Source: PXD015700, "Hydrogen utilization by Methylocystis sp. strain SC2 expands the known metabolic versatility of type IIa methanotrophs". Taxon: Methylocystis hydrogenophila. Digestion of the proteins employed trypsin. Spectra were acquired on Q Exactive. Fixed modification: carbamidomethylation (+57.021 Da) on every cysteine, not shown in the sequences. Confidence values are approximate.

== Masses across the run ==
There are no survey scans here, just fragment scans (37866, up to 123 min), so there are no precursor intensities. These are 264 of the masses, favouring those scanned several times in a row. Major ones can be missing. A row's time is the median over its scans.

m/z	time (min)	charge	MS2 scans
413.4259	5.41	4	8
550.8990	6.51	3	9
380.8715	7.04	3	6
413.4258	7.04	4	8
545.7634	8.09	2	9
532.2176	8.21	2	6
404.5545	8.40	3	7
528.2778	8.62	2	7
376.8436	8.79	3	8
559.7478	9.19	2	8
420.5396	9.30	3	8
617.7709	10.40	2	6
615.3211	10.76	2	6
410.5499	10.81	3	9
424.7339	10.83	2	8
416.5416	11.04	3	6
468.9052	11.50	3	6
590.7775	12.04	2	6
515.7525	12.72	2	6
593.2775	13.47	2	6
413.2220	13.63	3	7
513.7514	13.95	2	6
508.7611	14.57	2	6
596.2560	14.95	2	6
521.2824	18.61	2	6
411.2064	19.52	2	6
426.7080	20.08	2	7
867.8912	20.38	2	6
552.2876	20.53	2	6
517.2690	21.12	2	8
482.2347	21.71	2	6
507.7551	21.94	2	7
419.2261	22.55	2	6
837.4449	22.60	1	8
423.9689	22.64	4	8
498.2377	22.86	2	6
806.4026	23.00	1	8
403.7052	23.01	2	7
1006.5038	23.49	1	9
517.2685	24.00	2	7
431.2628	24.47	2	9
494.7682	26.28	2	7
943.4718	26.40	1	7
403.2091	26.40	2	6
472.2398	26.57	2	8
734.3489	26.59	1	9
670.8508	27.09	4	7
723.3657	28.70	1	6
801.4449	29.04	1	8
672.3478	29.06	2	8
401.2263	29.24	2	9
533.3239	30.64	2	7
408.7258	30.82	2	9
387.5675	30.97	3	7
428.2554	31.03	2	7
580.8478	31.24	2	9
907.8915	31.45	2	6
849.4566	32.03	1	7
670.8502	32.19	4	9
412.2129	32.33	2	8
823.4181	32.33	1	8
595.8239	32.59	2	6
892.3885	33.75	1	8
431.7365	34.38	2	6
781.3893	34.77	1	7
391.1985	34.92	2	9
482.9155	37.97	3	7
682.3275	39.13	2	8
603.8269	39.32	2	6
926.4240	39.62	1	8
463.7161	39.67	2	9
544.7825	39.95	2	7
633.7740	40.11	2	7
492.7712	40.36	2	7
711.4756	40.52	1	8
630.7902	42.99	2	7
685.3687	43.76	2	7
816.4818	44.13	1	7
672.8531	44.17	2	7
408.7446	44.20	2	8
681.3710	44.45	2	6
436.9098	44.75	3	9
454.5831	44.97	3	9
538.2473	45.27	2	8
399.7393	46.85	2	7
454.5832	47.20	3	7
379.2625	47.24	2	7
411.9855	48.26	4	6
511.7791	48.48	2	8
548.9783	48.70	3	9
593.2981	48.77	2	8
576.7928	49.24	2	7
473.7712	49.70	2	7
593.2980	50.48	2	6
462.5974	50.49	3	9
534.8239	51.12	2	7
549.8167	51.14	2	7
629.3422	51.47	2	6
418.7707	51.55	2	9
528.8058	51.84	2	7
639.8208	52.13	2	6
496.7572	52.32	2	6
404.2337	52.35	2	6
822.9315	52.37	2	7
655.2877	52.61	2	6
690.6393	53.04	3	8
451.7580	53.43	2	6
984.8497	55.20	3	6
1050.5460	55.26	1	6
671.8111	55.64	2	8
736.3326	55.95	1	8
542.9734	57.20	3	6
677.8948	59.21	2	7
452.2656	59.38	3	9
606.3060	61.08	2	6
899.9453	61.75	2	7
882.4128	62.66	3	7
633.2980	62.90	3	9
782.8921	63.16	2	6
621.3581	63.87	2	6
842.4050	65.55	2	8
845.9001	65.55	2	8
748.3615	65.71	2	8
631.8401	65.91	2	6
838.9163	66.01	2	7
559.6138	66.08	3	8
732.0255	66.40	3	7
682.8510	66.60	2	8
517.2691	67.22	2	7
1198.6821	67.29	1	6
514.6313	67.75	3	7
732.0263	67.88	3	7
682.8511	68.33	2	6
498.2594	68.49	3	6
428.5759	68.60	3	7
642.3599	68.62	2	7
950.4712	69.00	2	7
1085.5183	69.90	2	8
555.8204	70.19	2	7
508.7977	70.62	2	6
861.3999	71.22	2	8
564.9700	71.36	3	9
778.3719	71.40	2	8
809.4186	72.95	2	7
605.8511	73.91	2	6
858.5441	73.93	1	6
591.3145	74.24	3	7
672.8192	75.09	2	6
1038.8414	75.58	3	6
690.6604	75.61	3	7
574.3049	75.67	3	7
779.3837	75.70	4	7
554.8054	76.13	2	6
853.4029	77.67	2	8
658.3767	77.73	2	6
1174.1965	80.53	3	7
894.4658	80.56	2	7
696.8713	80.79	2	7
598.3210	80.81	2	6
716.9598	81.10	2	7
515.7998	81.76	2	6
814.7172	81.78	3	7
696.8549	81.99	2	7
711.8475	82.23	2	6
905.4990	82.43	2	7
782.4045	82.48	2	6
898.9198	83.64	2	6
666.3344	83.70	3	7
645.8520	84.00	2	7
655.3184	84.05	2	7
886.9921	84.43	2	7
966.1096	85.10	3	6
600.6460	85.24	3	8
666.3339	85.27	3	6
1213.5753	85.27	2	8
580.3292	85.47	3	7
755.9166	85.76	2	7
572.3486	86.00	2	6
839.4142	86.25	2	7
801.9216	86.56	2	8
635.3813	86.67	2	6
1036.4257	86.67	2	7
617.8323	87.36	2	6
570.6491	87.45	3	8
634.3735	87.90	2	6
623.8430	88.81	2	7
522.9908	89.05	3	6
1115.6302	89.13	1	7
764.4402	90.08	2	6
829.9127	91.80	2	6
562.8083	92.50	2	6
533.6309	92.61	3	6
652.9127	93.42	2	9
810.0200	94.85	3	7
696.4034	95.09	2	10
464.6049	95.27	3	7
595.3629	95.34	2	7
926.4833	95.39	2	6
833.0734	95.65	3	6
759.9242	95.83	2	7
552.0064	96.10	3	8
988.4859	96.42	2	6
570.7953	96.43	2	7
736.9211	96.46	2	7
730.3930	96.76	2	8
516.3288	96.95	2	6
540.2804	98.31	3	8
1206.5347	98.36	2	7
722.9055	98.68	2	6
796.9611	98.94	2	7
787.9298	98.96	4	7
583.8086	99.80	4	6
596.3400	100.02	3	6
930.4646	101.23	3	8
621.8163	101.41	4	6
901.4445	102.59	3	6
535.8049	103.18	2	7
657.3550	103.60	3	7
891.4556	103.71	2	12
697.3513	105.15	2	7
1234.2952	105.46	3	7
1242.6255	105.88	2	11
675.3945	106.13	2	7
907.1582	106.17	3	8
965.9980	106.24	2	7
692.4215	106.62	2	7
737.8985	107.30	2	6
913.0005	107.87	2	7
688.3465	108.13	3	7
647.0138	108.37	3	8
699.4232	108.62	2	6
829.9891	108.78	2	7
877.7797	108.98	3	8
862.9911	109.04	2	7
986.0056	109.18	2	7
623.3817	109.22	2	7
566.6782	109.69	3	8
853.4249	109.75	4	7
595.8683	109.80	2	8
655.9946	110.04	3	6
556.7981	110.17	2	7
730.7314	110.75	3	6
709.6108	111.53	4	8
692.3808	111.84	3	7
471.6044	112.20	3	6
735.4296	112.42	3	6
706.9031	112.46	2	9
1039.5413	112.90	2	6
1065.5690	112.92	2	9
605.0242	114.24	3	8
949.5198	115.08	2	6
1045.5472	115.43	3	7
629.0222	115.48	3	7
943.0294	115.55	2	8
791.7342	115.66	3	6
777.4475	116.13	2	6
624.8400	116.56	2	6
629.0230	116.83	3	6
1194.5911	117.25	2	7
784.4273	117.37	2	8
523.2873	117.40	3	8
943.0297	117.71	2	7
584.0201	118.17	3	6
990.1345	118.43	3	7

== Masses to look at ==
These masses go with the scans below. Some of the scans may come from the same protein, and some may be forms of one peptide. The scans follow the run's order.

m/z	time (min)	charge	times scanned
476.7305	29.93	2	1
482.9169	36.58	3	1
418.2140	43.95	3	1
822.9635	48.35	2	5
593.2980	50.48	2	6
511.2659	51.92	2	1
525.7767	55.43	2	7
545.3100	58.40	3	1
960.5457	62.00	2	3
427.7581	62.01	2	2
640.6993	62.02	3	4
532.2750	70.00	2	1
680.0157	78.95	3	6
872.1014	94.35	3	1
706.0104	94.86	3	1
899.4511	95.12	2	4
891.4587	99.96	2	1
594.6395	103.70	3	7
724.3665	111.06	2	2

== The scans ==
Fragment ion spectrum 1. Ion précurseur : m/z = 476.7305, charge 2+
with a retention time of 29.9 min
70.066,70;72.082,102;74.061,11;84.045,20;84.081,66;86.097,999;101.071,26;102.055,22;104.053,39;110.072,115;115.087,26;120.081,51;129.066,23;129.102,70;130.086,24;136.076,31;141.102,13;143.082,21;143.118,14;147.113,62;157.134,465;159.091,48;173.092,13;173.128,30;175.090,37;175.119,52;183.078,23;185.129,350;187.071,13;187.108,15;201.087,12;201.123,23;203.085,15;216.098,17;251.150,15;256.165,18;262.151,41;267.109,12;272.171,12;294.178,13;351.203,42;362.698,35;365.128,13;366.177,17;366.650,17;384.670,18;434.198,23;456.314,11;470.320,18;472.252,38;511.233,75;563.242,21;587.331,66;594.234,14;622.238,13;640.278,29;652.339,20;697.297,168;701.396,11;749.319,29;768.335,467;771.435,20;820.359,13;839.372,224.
What it could be:
#1 LAAGECGFK (99%)
From: 3-oxoacyl-[acyl-carrier-protein] synthase 2 (fabF, A0ABX6EIP6, Methylocystis rosea)
Assignments:
ion	m/z
immonium E-18	84.045
immonium K-17	84.081
immonium L/I	86.097
internal-AG-28	101.071
immonium E	102.055
internal-AA-28	115.087
immonium F	120.081
internal-AG	129.066
y1-18	129.102
y1-17	130.086
internal-AA	143.082
y1	147.113
a2	157.134
b2	185.129
internal-GE	187.071
b3	256.165
y2	294.178
y3	351.203
internal-CGF	365.128
y7(2+)	384.670
y4	511.233
y5	640.278
y6	697.297
y7	768.335
y8	839.372

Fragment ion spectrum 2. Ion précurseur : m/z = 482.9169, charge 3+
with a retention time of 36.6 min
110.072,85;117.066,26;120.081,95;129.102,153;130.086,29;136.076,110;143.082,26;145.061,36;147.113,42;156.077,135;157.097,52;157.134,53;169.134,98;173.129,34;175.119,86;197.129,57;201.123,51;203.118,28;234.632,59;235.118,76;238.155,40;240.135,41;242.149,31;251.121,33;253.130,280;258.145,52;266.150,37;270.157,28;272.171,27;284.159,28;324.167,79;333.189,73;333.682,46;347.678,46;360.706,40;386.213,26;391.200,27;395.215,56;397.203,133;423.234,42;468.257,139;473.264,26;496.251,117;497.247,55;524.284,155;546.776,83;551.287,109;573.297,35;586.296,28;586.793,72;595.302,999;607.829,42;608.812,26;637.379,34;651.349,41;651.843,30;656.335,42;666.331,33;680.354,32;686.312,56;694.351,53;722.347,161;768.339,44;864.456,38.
What it could be:
#1 SGLPVRDPEYGTR (99%)
From: PQQ-dependent dehydrogenase, methanol/ethanol family (EHO51_16425, A0A3G8M8T1, Methylocystis rosea)
Assignments:
ion	m/z
a2	117.066
immonium Y	136.076
b2	145.061
internal-PV-28	169.134
y1	175.119
internal-PV	197.129
b3-18	240.135
b3	258.145
y3	333.189
y10(3+)	397.203
internal-PVRD	468.257
y4	496.251
y8(2+)	497.247
y9(2+)	546.776
b11(2+)	586.296
y10-17(2+)	586.793
y10(2+)	595.302
y11(2+)	651.843
y12(2+)	680.354
internal-PVRDPE	694.351
y6	722.347

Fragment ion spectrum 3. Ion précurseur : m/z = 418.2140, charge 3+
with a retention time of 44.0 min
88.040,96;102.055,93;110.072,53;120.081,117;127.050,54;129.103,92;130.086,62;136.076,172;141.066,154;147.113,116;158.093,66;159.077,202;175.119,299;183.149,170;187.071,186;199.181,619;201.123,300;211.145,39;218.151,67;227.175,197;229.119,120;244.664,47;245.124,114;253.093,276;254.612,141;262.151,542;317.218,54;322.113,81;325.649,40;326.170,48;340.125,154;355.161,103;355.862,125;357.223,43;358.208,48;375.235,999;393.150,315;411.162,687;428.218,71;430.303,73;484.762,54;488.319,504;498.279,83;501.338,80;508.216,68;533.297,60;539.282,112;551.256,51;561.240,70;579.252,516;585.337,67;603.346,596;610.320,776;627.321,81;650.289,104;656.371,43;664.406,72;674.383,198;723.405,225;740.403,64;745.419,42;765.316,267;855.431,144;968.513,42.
What it could be:
#1 GEPLDLESHVR isolated at M+1 (90%)
From: HlyC/CorC family transporter (F7D13_08695, A0ABX6EL00, Methylocystis rosea)
Assignments:
ion	m/z
immonium D	88.040
immonium E	102.055
immonium H	110.072
y1-17	158.093
a2	159.077
y1	175.119
b2	187.071
y9(3+)	355.862
y7(2+)	428.218
y8(2+)	484.762
y4	498.279
y5	627.321
y6	740.403
y7	855.431
y8	968.513

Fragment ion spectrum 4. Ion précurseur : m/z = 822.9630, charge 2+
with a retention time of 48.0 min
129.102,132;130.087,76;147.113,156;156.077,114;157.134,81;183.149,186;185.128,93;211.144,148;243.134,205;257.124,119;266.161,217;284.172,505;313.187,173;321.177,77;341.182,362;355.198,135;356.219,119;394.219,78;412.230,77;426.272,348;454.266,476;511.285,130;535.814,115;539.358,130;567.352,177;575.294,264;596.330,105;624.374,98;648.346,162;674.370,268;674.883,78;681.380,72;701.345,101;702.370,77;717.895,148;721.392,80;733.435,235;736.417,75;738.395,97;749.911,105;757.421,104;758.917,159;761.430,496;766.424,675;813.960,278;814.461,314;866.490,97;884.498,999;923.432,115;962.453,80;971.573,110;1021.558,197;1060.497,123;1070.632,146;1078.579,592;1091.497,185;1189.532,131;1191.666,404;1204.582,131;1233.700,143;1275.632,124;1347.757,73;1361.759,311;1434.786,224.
What it could be:
#1 LPSGVIGHPIVYQHK (99%)
From: PQQ-dependent dehydrogenase, methanol/ethanol family (EHO51_16425, A0A3G8M8T1, Methylocystis rosea)
Assignments:
ion	m/z
y1-18	129.102
y1-17	130.087
y1	147.113
a2	183.149
b2	211.144
y2-18	266.161
y2	284.172
internal-PSGV	341.182
b4	355.198
y3-18	394.219
y3	412.230
a5	426.272
b5	454.266
y8(2+)	511.285
a6	539.358
b6	567.352
y4	575.294
y10(2+)	596.330
b7	624.374
b13(2+)	681.380
y13(2+)	717.895
a8	733.435
internal-PIVYQH	738.395
b14(2+)	749.911
y14-18(2+)	757.421
b8	761.430
y14(2+)	766.424
precursor-18(2+)	813.960
precursor-18(2+)+i	814.461
y7	884.498
b10	971.573
y8	1021.558
b11	1070.632
y9	1078.579
y10	1191.666
b12	1233.700
y12	1347.757
b13	1361.759
y13	1434.786
Likely also present: LELVEHVASETDSSK/2 at m/z 822.40, with b2 243.134, y3 321.177, b3 356.219, b6 721.392, y9 923.432, y10 1060.497, y11 1189.532

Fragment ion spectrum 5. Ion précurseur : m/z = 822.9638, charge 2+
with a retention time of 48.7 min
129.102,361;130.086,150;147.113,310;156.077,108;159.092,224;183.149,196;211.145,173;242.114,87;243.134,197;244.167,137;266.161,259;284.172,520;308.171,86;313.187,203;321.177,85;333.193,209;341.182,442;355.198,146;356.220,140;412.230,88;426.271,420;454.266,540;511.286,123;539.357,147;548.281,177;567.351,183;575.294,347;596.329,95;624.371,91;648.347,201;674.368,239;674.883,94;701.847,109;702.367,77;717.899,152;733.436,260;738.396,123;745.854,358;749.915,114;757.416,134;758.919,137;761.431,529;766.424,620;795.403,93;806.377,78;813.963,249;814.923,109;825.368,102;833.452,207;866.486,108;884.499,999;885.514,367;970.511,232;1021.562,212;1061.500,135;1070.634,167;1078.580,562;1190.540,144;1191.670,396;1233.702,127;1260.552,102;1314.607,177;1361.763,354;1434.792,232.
The same precursor as scan 4. Shared peaks include scan 4's y8, y8(2+), y9, y10, y10(2+), y13, y13(2+) and y14(2+).
What it could be:
#1 LPSGVIGHPIVYQHK (99%)
From: PQQ-dependent dehydrogenase, methanol/ethanol family (EHO51_16425, A0A3G8M8T1, Methylocystis rosea)
Assignments:
ion	m/z
y1-18	129.102
y1-17	130.086
y1	147.113
a2	183.149
b2	211.145
internal-PSG	242.114
y2-18	266.161
y2	284.172
internal-IGH	308.171
internal-PSGV	341.182
b4	355.198
y3	412.230
a5	426.271
b5	454.266
y8(2+)	511.286
a6	539.357
b6	567.351
y4	575.294
y10(2+)	596.329
b7	624.371
y5	674.368
y13(2+)	717.899
a8	733.436
internal-PIVYQH	738.396
b14(2+)	749.915
y14-18(2+)	757.416
b8	761.431
y14(2+)	766.424
precursor-18(2+)	813.963
y7	884.499
y8	1021.562
b11	1070.634
y9	1078.580
y10	1191.670
b12	1233.702
b13	1361.763
y13	1434.792

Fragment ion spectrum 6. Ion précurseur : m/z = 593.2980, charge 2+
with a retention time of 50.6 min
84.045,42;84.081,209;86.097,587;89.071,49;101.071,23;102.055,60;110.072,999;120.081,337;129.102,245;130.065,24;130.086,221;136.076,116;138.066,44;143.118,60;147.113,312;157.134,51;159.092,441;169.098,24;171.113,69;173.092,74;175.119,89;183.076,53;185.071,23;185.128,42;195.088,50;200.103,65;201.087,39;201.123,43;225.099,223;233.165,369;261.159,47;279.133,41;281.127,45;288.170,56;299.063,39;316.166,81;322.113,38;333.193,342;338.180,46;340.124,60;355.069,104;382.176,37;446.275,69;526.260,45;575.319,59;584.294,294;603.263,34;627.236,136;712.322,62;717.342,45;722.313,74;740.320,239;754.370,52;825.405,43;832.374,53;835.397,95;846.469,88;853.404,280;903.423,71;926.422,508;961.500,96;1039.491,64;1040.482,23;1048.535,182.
What it could be:
#1 HSDTGELLWK (99%)
From: PQQ-dependent dehydrogenase, methanol/ethanol family (EHO51_16425, A0A3G8M8T1, Methylocystis rosea)
Assignments:
ion	m/z
immonium E-18	84.045
immonium K-17	84.081
immonium L/I	86.097
immonium E	102.055
immonium H	110.072
y1-18	129.102
y1-17	130.086
y1	147.113
immonium W	159.092
b2	225.099
y2-17	316.166
b3-18	322.113
y2	333.193
b3	340.124
y3	446.275
precursor-18(2+)	584.294
b6	627.236
a7	712.322
b7-18	722.313
b7	740.320
a8	825.405
b8-18	835.397
y7	846.469
b8	853.404
y8	961.500
b9	1039.491
y9	1048.535

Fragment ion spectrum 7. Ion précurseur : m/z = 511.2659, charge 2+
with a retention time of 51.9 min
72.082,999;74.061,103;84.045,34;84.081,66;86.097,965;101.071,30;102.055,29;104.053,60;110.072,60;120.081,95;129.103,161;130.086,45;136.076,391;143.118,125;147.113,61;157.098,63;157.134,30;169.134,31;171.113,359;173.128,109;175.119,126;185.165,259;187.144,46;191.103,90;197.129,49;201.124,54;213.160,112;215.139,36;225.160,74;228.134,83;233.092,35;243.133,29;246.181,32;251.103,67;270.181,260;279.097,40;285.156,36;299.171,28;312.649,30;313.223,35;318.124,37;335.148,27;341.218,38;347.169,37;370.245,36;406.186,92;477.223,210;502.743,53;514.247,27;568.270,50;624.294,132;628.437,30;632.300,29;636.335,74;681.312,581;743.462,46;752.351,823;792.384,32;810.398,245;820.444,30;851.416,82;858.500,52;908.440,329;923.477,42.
What it could be:
#1 IGVAGFAACR (99%)
From: 3-oxoacyl-[acyl-carrier-protein] synthase 2 (fabF, A0ABX6EIP6, Methylocystis rosea)
Assignments:
ion	m/z
immonium V	72.082
immonium L/I	86.097
immonium F	120.081
internal-GV-28	129.103
a2	143.118
internal-GV	157.098
b2	171.113
y1	175.119
internal-GVA	228.134
b3	270.181
internal-GVAG	285.156
y5(2+)	312.649
a4	313.223
y2-17	318.124
y2	335.148
b4	341.218
internal-AGFA	347.169
y3	406.186
y4	477.223
y5	624.294
y6	681.312
y7	752.351
y8	851.416
y9	908.440

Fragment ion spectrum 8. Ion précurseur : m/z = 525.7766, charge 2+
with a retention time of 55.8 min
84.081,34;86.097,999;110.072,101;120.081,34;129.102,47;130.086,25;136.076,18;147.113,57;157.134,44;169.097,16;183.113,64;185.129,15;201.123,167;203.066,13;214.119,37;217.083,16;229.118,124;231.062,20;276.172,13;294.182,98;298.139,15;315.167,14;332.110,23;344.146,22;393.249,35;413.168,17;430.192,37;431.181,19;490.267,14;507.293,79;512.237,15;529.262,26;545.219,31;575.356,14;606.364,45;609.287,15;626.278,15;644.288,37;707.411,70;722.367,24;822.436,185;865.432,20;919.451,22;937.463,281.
What it could be:
#1 IDDTVNVFK (99%)
From: PQQ-dependent dehydrogenase, methanol/ethanol family (EHO51_16425, A0A3G8M8T1, Methylocystis rosea)
Assignments:
ion	m/z
immonium K-17	84.081
immonium L/I	86.097
immonium F	120.081
y1-18	129.102
y1-17	130.086
y1	147.113
a2	201.123
internal-DD-28	203.066
internal-VN	214.119
internal-DT	217.083
b2	229.118
internal-DD	231.062
y2-18	276.172
y2	294.182
internal-TVN	315.167
internal-DDT	332.110
b3	344.146
y3	393.249
internal-DTVN	430.192
internal-DDTV	431.181
y4-17	490.267
y4	507.293
y5	606.364
y6	707.411
y7	822.436
y8-18	919.451
y8	937.463

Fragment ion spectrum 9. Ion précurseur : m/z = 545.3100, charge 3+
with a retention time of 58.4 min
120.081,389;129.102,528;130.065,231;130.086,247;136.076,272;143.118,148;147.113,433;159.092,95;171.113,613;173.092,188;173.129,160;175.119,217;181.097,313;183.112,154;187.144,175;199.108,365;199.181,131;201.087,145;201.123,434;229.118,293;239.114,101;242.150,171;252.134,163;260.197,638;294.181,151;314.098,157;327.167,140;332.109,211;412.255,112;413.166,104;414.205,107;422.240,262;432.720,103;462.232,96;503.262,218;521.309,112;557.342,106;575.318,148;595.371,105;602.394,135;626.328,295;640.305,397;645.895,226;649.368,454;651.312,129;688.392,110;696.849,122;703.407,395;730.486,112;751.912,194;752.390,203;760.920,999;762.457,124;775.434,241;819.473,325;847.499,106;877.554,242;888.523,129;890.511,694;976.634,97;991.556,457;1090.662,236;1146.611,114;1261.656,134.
Compared with scan 8, the neutral mass is about 583.37 Da heavier. The peaks in common include that scan's b2 and y1. Shifted by that mass: scan 8's y2 to 877.554 (y7 here), y3 to 976.634 (y8 here), y4 to 1090.662 (y9 here).
What it could be:
#1 IDDTVNVFKKVDLK (99%)
From: PQQ-dependent dehydrogenase, methanol/ethanol family (EHO51_16425, A0A3G8M8T1, Methylocystis rosea)
Assignments:
ion	m/z
immonium F	120.081
y1-18	129.102
y1-17	130.086
y1	147.113
a2	201.123
b2	229.118
y2	260.197
internal-DDT-18	314.098
internal-DDT	332.109
y10(2+)	595.371
y5	602.394
b6-18	640.305
y11(2+)	645.895
y12(2+)	703.407
y6	730.486
y13-18(2+)	751.912
y13(2+)	760.920
y7	877.554
y8	976.634
y9	1090.662

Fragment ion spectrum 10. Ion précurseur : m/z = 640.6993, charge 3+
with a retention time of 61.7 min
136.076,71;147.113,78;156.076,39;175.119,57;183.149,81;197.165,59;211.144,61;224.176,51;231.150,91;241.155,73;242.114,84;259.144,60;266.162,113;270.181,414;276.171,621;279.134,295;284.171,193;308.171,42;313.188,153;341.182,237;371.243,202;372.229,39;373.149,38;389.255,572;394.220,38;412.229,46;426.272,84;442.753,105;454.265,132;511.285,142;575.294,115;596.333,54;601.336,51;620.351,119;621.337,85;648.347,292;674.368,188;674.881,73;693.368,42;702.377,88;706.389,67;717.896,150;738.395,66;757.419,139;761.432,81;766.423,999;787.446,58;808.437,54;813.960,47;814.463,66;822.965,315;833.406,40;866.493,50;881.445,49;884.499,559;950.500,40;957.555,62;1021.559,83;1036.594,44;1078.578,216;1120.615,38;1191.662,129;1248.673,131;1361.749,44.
Relative to scan 5, this peptide measures about 275.16 Da heavier. Shared peaks include that scan's y7, y8, y8(2+), y9, y10, y10(2+), y13(2+) and y14(2+). Moved by the same mass: that scan's b8 to 1036.594 (b10 here).
What it could be:
#1 FKLPSGVIGHPIVYQHK (99%)
From: PQQ-dependent dehydrogenase, methanol/ethanol family (EHO51_16425, A0A3G8M8T1, Methylocystis rosea)
Assignments:
ion	m/z
immonium Y	136.076
y1	147.113
internal-LP-28	183.149
internal-LP	211.144
internal-PSG	242.114
b2-17	259.144
y2-18	266.162
internal-GVI	270.181
b2	276.171
y2	284.171
internal-IGH	308.171
internal-PSGV	341.182
b3-18	371.243
b3-17	372.229
b3	389.255
y3-18	394.220
y3	412.229
internal-KLPS	426.272
y7(2+)	442.753
internal-PSGVI	454.265
y8(2+)	511.285
y4	575.294
y10(2+)	596.333
internal-PIVYQ	601.336
y5	674.368
y13(2+)	717.896
internal-PIVYQH	738.395
y14-18(2+)	757.419
y14(2+)	766.423
y6	787.446
y15-18(2+)	813.960
y15-18(2+)+i	814.463
y15(2+)	822.965
y7	884.499
y8	1021.559
b10	1036.594
y9	1078.578
y10	1191.662

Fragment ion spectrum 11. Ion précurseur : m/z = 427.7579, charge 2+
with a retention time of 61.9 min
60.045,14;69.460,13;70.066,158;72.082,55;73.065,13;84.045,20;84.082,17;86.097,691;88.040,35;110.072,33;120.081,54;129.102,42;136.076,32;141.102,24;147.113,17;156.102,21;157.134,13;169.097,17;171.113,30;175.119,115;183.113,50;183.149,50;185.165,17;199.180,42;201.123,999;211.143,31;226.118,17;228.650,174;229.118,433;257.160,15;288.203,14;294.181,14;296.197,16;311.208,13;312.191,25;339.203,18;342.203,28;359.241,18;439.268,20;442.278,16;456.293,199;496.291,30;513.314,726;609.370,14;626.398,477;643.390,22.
What it could be:
#1 DLLGPALR (99%)
From: HlyC/CorC family transporter (F7D13_08695, A0ABX6EL00, Methylocystis rosea)
Assignments:
ion	m/z
immonium P	70.066
immonium L/I	86.097
a1	88.040
internal-PA-28	141.102
internal-PA	169.097
internal-LG	171.113
y1	175.119
a2	201.123
internal-GPA	226.118
y4(2+)	228.650
b2	229.118
y5(2+)	257.160
y2	288.203
internal-LGPA	339.203
b3	342.203
y3	359.241
y4-17	439.268
y4	456.293
y5-17	496.291
y5	513.314
y6-17	609.370
y6	626.398

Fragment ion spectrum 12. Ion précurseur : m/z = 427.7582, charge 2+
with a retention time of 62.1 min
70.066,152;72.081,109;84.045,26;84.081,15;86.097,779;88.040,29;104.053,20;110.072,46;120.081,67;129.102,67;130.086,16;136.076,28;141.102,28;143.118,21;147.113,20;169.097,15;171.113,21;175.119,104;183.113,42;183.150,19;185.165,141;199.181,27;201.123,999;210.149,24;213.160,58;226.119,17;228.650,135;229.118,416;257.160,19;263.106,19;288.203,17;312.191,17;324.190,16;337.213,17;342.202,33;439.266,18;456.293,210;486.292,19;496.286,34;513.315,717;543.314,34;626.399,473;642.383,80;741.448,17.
The same precursor as scan 11 and at about the same time. Shared peaks include scan 11's b3, y1, y2, y4, y4(2+), y5, y5(2+) and y6.
What it could be:
#1 DLLGPALR (99%)
From: HlyC/CorC family transporter (F7D13_08695, A0ABX6EL00, Methylocystis rosea)
Assignments:
ion	m/z
immonium P	70.066
immonium L/I	86.097
a1	88.040
internal-PA-28	141.102
internal-LG-28	143.118
internal-PA	169.097
internal-LG	171.113
y1	175.119
a2	201.123
internal-GPA	226.119
y4(2+)	228.650
b2	229.118
y5(2+)	257.160
y2	288.203
b3-18	324.190
b3	342.202
y4-17	439.266
y4	456.293
y5	513.315
y6	626.399

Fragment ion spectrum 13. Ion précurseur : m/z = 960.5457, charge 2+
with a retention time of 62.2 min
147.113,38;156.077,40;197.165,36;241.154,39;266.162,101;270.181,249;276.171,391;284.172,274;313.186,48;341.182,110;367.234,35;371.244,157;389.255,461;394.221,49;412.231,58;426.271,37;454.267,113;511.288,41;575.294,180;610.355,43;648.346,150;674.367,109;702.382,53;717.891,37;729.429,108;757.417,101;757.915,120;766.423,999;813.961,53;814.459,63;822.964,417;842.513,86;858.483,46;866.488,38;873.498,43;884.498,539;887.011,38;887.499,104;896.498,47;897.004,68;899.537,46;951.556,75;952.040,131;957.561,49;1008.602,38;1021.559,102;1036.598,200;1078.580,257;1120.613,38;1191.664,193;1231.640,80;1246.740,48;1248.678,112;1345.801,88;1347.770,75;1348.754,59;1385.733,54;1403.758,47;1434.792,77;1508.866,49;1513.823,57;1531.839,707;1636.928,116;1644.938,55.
Same neutral mass as scan 10, in a different charge state and at about the same time. Recurring here: that scan's y7, y8, y8(2+), y9, y10, y13(2+), y14(2+) and y15(2+).
What it could be:
#1 FKLPSGVIGHPIVYQHK (99%)
From: PQQ-dependent dehydrogenase, methanol/ethanol family (EHO51_16425, A0A3G8M8T1, Methylocystis rosea)
Assignments:
ion	m/z
y1	147.113
y2-18	266.162
internal-GVI	270.181
b2	276.171
y2	284.172
internal-PSGV	341.182
b3-18	371.244
b3	389.255
y3-18	394.221
y3	412.231
internal-KLPS	426.271
internal-PSGVI	454.267
y8(2+)	511.288
y4	575.294
y5	674.367
y13(2+)	717.891
b7	729.429
y14-18(2+)	757.417
y14-17(2+)	757.915
y14(2+)	766.423
y15-18(2+)	813.961
y15-17(2+)	814.459
y15(2+)	822.964
b8	842.513
y7	884.498
y16(2+)	887.011
b16(2+)	887.499
b9	899.537
precursor-17(2+)	952.040
a10	1008.602
y8	1021.559
b10	1036.598
y9	1078.580
y10	1191.664
b12	1246.740
b13	1345.801
y13	1434.792
b14	1508.866
y14-18	1513.823
y14	1531.839
b15	1636.928
y15	1644.938

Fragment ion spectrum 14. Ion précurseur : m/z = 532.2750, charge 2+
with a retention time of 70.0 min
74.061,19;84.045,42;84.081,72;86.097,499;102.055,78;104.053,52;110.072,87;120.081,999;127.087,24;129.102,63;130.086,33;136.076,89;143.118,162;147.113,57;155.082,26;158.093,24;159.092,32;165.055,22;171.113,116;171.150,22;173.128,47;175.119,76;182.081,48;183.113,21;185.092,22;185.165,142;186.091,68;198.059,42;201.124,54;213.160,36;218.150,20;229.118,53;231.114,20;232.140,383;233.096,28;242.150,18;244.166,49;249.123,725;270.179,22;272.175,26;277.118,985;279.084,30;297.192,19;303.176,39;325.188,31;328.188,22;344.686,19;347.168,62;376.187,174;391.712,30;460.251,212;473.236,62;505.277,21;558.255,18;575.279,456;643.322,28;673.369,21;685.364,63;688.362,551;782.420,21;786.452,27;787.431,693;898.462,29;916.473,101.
What it could be:
#1 FEVIDLDGR (99%)
From: HlyC/CorC family transporter (F7D13_08695, A0ABX6EL00, Methylocystis rosea)
Assignments:
ion	m/z
immonium E-18	84.045
immonium L/I	86.097
immonium E	102.055
immonium F	120.081
y1-17	158.093
y1	175.119
internal-VI-28	185.165
internal-EV-28	201.124
internal-VI	213.160
internal-EV	229.118
y2	232.140
a2	249.123
b2	277.118
internal-VID	328.188
y6(2+)	344.686
y3	347.168
b3	376.187
y4	460.251
y5-17	558.255
y5	575.279
y6	688.362
y7	787.431
y8-18	898.462
y8	916.473

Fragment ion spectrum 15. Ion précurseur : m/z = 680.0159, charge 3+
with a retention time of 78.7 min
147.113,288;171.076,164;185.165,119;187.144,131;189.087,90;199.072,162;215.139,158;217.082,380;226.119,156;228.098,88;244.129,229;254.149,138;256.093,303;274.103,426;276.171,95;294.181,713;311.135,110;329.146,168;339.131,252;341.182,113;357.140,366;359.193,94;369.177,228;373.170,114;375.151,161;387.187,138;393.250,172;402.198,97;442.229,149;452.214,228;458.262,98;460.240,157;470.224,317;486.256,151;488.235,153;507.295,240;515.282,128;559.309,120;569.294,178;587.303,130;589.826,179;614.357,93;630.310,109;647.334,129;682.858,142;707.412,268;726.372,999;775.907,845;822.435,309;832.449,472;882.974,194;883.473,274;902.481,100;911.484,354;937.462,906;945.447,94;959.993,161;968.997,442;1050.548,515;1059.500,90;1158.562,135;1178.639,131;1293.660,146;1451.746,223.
Relative to scan 8, this peptide measures about 987.49 Da heavier. Recurring here: scan 8's y1, y2, y3, y4, y6, y7 and y8.
What it could be:
#1 TDGTLVSADKIDDTVNVFK (99%)
From: PQQ-dependent dehydrogenase, methanol/ethanol family (EHO51_16425, A0A3G8M8T1, Methylocystis rosea)
Assignments:
ion	m/z
y1	147.113
internal-TL-28	187.144
a2	189.087
b2-18	199.072
internal-TL	215.139
b2	217.082
internal-DK	244.129
y4(2+)	254.149
b3-18	256.093
b3	274.103
y2-18	276.171
y2	294.181
b4-18	357.140
internal-VSAD	373.170
b4	375.151
internal-DGTL	387.187
y3	393.250
internal-SADK	402.198
a5	460.240
b5-18	470.224
b5	488.235
y4	507.295
a6	559.309
b6-18	569.294
b6	587.303
y10(2+)	589.826
y11(2+)	647.334
y12(2+)	682.858
y6	707.412
y13(2+)	726.372
y14(2+)	775.907
y7	822.435
y15(2+)	832.449
y16(2+)	882.974
y16(2+)+i	883.473
y17-18(2+)	902.481
y17(2+)	911.484
y8	937.462
y18-18(2+)	959.993
y18(2+)	968.997
y9	1050.548
y10	1178.639
y11	1293.660
y13	1451.746

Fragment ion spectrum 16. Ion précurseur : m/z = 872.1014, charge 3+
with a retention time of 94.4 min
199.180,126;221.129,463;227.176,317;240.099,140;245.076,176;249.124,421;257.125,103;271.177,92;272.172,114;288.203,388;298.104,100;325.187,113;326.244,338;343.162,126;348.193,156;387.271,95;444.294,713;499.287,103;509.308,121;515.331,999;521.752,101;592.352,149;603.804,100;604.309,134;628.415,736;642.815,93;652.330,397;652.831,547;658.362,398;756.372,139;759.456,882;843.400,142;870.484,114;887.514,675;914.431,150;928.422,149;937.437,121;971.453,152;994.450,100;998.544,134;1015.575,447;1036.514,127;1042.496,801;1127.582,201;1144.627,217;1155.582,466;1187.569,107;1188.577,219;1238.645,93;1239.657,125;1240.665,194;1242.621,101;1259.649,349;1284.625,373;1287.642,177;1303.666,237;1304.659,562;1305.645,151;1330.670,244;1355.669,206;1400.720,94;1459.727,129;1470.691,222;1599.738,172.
What it could be:
#1 TFVAEAHSAGAIEADEQQMIAGVLR (99%)
From: HlyC/CorC family transporter (F7D13_08695, A0ABX6EL00, Methylocystis rosea)
Assignments:
ion	m/z
a2	221.129
internal-DE	245.076
b2	249.124
internal-QQ	257.125
y2-17	271.177
y2	288.203
b3	348.193
y3	387.271
y4	444.294
y5	515.331
b11(2+)	521.752
y6	628.415
b13(2+)	642.815
b7	756.372
y7	759.456
b8	843.400
y8-17	870.484
y8	887.514
b9	914.431
b18(2+)	928.422
b10	971.453
y9-17	998.544
y9	1015.575
b11	1042.496
y10-17	1127.582
y10	1144.627
b12	1155.582
y11-17	1242.621
y11	1259.649
b13	1284.625
y12	1330.670
b14	1355.669
y13	1459.727
b15	1470.691
b16	1599.738

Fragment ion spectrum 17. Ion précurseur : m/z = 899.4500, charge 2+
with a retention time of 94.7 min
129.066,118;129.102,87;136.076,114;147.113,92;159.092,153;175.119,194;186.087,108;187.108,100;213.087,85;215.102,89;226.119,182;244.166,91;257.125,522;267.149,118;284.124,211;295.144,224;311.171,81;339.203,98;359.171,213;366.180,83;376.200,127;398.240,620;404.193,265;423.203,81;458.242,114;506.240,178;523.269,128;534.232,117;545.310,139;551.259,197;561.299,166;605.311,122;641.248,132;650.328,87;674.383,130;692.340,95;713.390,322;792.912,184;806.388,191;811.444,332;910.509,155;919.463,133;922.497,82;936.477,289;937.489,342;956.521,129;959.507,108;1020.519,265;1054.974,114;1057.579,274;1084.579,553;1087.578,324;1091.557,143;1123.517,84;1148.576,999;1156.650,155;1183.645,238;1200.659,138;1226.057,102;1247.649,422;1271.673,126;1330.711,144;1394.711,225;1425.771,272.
What it could be:
#1 AGQFFVGATLNMYPGPK (90%)
From: a variant or close relative of PQQ-dependent dehydrogenase, methanol/ethanol family (EHO51_16425, A0A3G8M8T1, Methylocystis rosea)
Assignments:
ion	m/z
b2	129.066
y1-18	129.102
immonium Y	136.076
y1	147.113
y2	244.166
b3	257.125
a4	376.200
y4	398.240
b4	404.193
internal-QFF	423.203
a5	523.269
b5-17	534.232
b5	551.259
y5	561.299
b6	650.328
y6	692.340
y7	806.388
y8	919.463
y9	1020.519
y10	1091.557
y11	1148.576
y12	1247.649
y13	1394.711

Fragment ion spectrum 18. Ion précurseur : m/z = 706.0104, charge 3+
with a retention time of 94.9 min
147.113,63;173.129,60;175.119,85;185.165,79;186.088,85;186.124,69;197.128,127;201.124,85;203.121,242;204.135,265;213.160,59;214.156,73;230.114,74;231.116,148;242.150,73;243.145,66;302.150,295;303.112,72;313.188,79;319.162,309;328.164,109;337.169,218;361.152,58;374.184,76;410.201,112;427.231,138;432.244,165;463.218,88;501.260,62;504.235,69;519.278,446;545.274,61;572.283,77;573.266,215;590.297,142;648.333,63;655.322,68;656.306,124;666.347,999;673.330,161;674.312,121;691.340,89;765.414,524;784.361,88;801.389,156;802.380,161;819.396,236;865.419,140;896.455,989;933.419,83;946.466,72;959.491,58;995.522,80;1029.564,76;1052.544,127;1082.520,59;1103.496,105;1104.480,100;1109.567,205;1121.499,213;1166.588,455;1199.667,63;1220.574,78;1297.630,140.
What it could be:
#1 QLANYTQMGGGVMVFSLDGK (99%)
From: PQQ-dependent dehydrogenase, methanol/ethanol family (EHO51_16425, A0A3G8M8T1, Methylocystis rosea)
Assignments:
ion	m/z
y1	147.113
internal-SL-28	173.129
internal-AN	186.088
y2-18	186.124
internal-SL	201.124
internal-VM-28	203.121
y2	204.135
a2	214.156
internal-TQ	230.114
internal-VM	231.116
b2	242.150
internal-MGGG	303.112
b3	313.188
y3	319.162
internal-TQM	361.152
b4-17	410.201
b4	427.231
y4	432.244
internal-FSLD	463.218
y5	519.278
b5-18	572.283
b5-17	573.266
b5	590.297
y6-18	648.333
y6	666.347
b6-18	673.330
b6-17	674.312
b6	691.340
y7	765.414
b7-18	801.389
b7-17	802.380
b7	819.396
y8	896.455
b8-17	933.419
y9	995.522
y10	1052.544
b11-18	1103.496
b11-17	1104.480
y11	1109.567
b11	1121.499
y12	1166.588
b12	1220.574
y13	1297.630

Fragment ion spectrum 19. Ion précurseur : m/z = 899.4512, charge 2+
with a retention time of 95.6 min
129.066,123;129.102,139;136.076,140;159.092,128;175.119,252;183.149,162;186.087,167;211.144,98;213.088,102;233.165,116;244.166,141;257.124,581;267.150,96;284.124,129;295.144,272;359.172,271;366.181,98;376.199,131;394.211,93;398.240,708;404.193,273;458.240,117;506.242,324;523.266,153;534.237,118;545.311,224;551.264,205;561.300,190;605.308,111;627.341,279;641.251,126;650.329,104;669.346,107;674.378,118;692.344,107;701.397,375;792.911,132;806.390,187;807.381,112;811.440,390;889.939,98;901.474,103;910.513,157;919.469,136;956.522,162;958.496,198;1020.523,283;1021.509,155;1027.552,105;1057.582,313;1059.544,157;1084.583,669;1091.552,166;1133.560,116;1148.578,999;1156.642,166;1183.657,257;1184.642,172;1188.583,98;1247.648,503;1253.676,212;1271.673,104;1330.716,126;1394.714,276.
The same precursor as scan 17. Shared peaks include that scan's y6, y7, y8, y9, y10, y11, y12 and y13.
What it could be:
#1 AGQFFVGATLNMYPGPK (90%)
From: a variant or close relative of PQQ-dependent dehydrogenase, methanol/ethanol family (EHO51_16425, A0A3G8M8T1, Methylocystis rosea)
Assignments:
ion	m/z
b2	129.066
y1-18	129.102
immonium Y	136.076
y2	244.166
b3	257.124
a4	376.199
internal-FFV	394.211
y4	398.240
b4	404.193
a5	523.266
b5-17	534.237
b5	551.264
y5	561.300
b6	650.329
y6	692.344
y7	806.390
y8	919.469
y9	1020.523
y10	1091.552
y11	1148.578
y12	1247.648
y13	1394.714

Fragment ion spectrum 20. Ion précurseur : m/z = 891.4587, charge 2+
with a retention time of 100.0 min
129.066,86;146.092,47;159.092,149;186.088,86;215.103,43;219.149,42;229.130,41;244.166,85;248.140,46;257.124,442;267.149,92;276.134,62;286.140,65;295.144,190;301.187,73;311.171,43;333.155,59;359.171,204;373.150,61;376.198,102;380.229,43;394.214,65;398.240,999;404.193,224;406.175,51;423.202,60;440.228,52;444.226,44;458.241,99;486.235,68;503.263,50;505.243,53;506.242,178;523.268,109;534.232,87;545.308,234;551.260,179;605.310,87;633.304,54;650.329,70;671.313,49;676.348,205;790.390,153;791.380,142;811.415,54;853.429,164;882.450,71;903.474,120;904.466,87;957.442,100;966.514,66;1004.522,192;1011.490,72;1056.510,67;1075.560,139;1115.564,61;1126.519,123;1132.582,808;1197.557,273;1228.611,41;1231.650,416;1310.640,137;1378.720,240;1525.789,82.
What it could be:
#1 AGQFFVGATLNMFPGPK (99%)
From: PQQ-dependent dehydrogenase, methanol/ethanol family (EHO51_16425, A0A3G8M8T1, Methylocystis rosea)
Assignments:
ion	m/z
b2	129.066
internal-GQ	186.088
a3	229.130
y2	244.166
internal-QF-28	248.140
b3	257.124
internal-FF-28	267.149
internal-QF	276.134
internal-FF	295.144
y3	301.187
internal-GQF	333.155
a4	376.198
y4-18	380.229
internal-FFV	394.214
y4	398.240
b4	404.193
internal-QFF	423.202
internal-LNMF	506.242
a5	523.268
b5-17	534.232
y5	545.308
b5	551.260
b6-17	633.304
b6	650.329
y6	676.348
y7	790.390
precursor-18(2+)	882.450
y8	903.474
y9	1004.522
y10	1075.560
y11-17	1115.564
y11	1132.582
y12	1231.650
y13	1378.720
y14	1525.789

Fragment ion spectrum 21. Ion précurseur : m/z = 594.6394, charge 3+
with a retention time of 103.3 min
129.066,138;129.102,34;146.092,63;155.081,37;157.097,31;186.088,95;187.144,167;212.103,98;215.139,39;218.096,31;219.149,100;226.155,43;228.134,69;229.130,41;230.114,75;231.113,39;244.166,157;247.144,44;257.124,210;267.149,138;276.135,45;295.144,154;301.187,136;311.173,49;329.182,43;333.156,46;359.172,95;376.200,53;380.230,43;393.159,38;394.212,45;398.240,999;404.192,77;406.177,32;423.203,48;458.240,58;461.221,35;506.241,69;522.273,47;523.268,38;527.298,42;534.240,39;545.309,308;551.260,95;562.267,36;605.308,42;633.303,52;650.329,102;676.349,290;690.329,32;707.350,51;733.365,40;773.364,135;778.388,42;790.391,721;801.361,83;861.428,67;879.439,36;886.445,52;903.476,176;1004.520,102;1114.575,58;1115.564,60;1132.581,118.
Same neutral mass as scan 20, in a different charge state, but 3 min later. Shared peaks include scan 20's y3, y4, y5, y6, y7, y8, y9 and y11.
What it could be:
#1 AGQFFVGATLNMFPGPK (99%)
From: PQQ-dependent dehydrogenase, methanol/ethanol family (EHO51_16425, A0A3G8M8T1, Methylocystis rosea)
Assignments:
ion	m/z
b2	129.066
y1-18	129.102
internal-PG	155.081
internal-VG	157.097
internal-GQ	186.088
internal-TL-28	187.144
internal-GAT-18	212.103
internal-TL	215.139
internal-FV-28	219.149
y2-18	226.155
internal-LN	228.134
a3	229.130
internal-GAT	230.114
y2	244.166
internal-FV	247.144
b3	257.124
internal-FF-28	267.149
internal-QF	276.135
internal-FF	295.144
y3	301.187
internal-TLN-18	311.173
internal-TLN	329.182
internal-GQF	333.156
internal-LNM	359.172
a4	376.200
y4-18	380.230
internal-NMF	393.159
internal-FFV	394.212
y4	398.240
b4	404.192
internal-QFF	423.203
internal-LNMF	506.241
internal-QFFV	522.273
a5	523.268
b5-17	534.240
y5	545.309
b5	551.260
b6-17	633.303
b6	650.329
y6	676.349
b7-17	690.329
b7	707.350
y7-17	773.364
b8	778.388
y7	790.391
b9-18	861.428
b9	879.439
y8-17	886.445
y8	903.476
y9	1004.520
y11-18	1114.575
y11-17	1115.564
y11	1132.581

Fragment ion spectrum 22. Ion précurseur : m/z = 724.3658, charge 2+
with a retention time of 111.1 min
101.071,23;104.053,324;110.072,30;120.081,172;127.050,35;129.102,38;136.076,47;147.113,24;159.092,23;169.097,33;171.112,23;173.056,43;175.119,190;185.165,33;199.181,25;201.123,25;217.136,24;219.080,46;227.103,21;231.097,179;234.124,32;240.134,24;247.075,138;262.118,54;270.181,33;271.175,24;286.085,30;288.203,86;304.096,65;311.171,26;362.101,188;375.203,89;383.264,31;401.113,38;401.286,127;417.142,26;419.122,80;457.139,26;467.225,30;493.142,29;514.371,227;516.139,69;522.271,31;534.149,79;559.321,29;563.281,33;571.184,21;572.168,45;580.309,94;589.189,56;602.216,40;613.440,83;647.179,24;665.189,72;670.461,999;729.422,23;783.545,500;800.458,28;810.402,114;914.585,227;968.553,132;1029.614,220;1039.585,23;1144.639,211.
What it could be:
#1 GDMDDMIGVLLIR (99%)
From: HlyC/CorC family transporter (F7D13_08695, A0ABX6EL00, Methylocystis rosea)
Assignments:
ion	m/z
immonium M	104.053
internal-IG	171.112
b2	173.056
y1	175.119
internal-DM-28	219.080
internal-DM	247.075
internal-IGV	270.181
y2-17	271.175
b3-18	286.085
y2	288.203
b3	304.096
internal-DMD	362.101
internal-IGVL	383.264
b4-18	401.113
y3	401.286
b4	419.122
internal-MDDM	493.142
y4	514.371
b5-18	516.139
b5	534.149
y5	613.440
b6-18	647.179
b6	665.189
y6	670.461
y7	783.545
y8	914.585
y9	1029.614
y10	1144.639

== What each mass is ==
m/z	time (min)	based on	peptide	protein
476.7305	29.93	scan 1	LAAGECGFK	fabF
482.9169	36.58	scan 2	SGLPVRDPEYGTR	PQQ-dependent dehydrogenase, methanol/ethanol family (A0A3G8M8T1)
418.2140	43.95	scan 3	GEPLDLESHVR isolated at M+1	HlyC/CorC family transporter (A0ABX6EL00)
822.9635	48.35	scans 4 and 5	LPSGVIGHPIVYQHK	PQQ-dependent dehydrogenase, methanol/ethanol family (A0A3G8M8T1)
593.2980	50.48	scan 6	HSDTGELLWK	PQQ-dependent dehydrogenase, methanol/ethanol family (A0A3G8M8T1)
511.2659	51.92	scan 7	IGVAGFAACR	fabF
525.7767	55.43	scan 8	IDDTVNVFK	PQQ-dependent dehydrogenase, methanol/ethanol family (A0A3G8M8T1)
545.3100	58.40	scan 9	IDDTVNVFKKVDLK	PQQ-dependent dehydrogenase, methanol/ethanol family (A0A3G8M8T1)
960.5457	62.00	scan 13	FKLPSGVIGHPIVYQHK	PQQ-dependent dehydrogenase, methanol/ethanol family (A0A3G8M8T1)
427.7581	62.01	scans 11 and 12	DLLGPALR	HlyC/CorC family transporter (A0ABX6EL00)
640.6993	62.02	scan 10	FKLPSGVIGHPIVYQHK	PQQ-dependent dehydrogenase, methanol/ethanol family (A0A3G8M8T1)
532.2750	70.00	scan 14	FEVIDLDGR	HlyC/CorC family transporter (A0ABX6EL00)
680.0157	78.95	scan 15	TDGTLVSADKIDDTVNVFK	PQQ-dependent dehydrogenase, methanol/ethanol family (A0A3G8M8T1)
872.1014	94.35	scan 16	TFVAEAHSAGAIEADEQQMIAGVLR	HlyC/CorC family transporter (A0ABX6EL00)
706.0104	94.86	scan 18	QLANYTQMGGGVMVFSLDGK	PQQ-dependent dehydrogenase, methanol/ethanol family (A0A3G8M8T1)
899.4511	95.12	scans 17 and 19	AGQFFVGATLNMYPGPK	a variant or close relative of PQQ-dependent dehydrogenase, methanol/ethanol family (A0A3G8M8T1)
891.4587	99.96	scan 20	AGQFFVGATLNMFPGPK	PQQ-dependent dehydrogenase, methanol/ethanol family (A0A3G8M8T1)
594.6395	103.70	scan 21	AGQFFVGATLNMFPGPK	PQQ-dependent dehydrogenase, methanol/ethanol family (A0A3G8M8T1)
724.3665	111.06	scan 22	GDMDDMIGVLLIR	HlyC/CorC family transporter (A0ABX6EL00)

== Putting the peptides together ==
- Scans 1 and 7: 2 peptides of 3-oxoacyl-[acyl-carrier-protein] synthase 2 (fabF, A0ABX6EIP6, Methylocystis rosea). These scans cover residues 26-34 and 204-213 of its 420 residues.
- Scans 2, 4, 5, 6, 8, 9, 10, 13, 15, 17, 18, 19, 20 and 21: 10 peptides of PQQ-dependent dehydrogenase, methanol/ethanol family (EHO51_16425, A0A3G8M8T1, Methylocystis rosea) or of its close relatives.
- Scans 3, 11, 12, 14, 16 and 22: 5 peptides of HlyC/CorC family transporter (F7D13_08695, A0ABX6EL00, Methylocystis rosea). These scans cover residues 182-206, 251-282 and 406-414 of its 439 residues.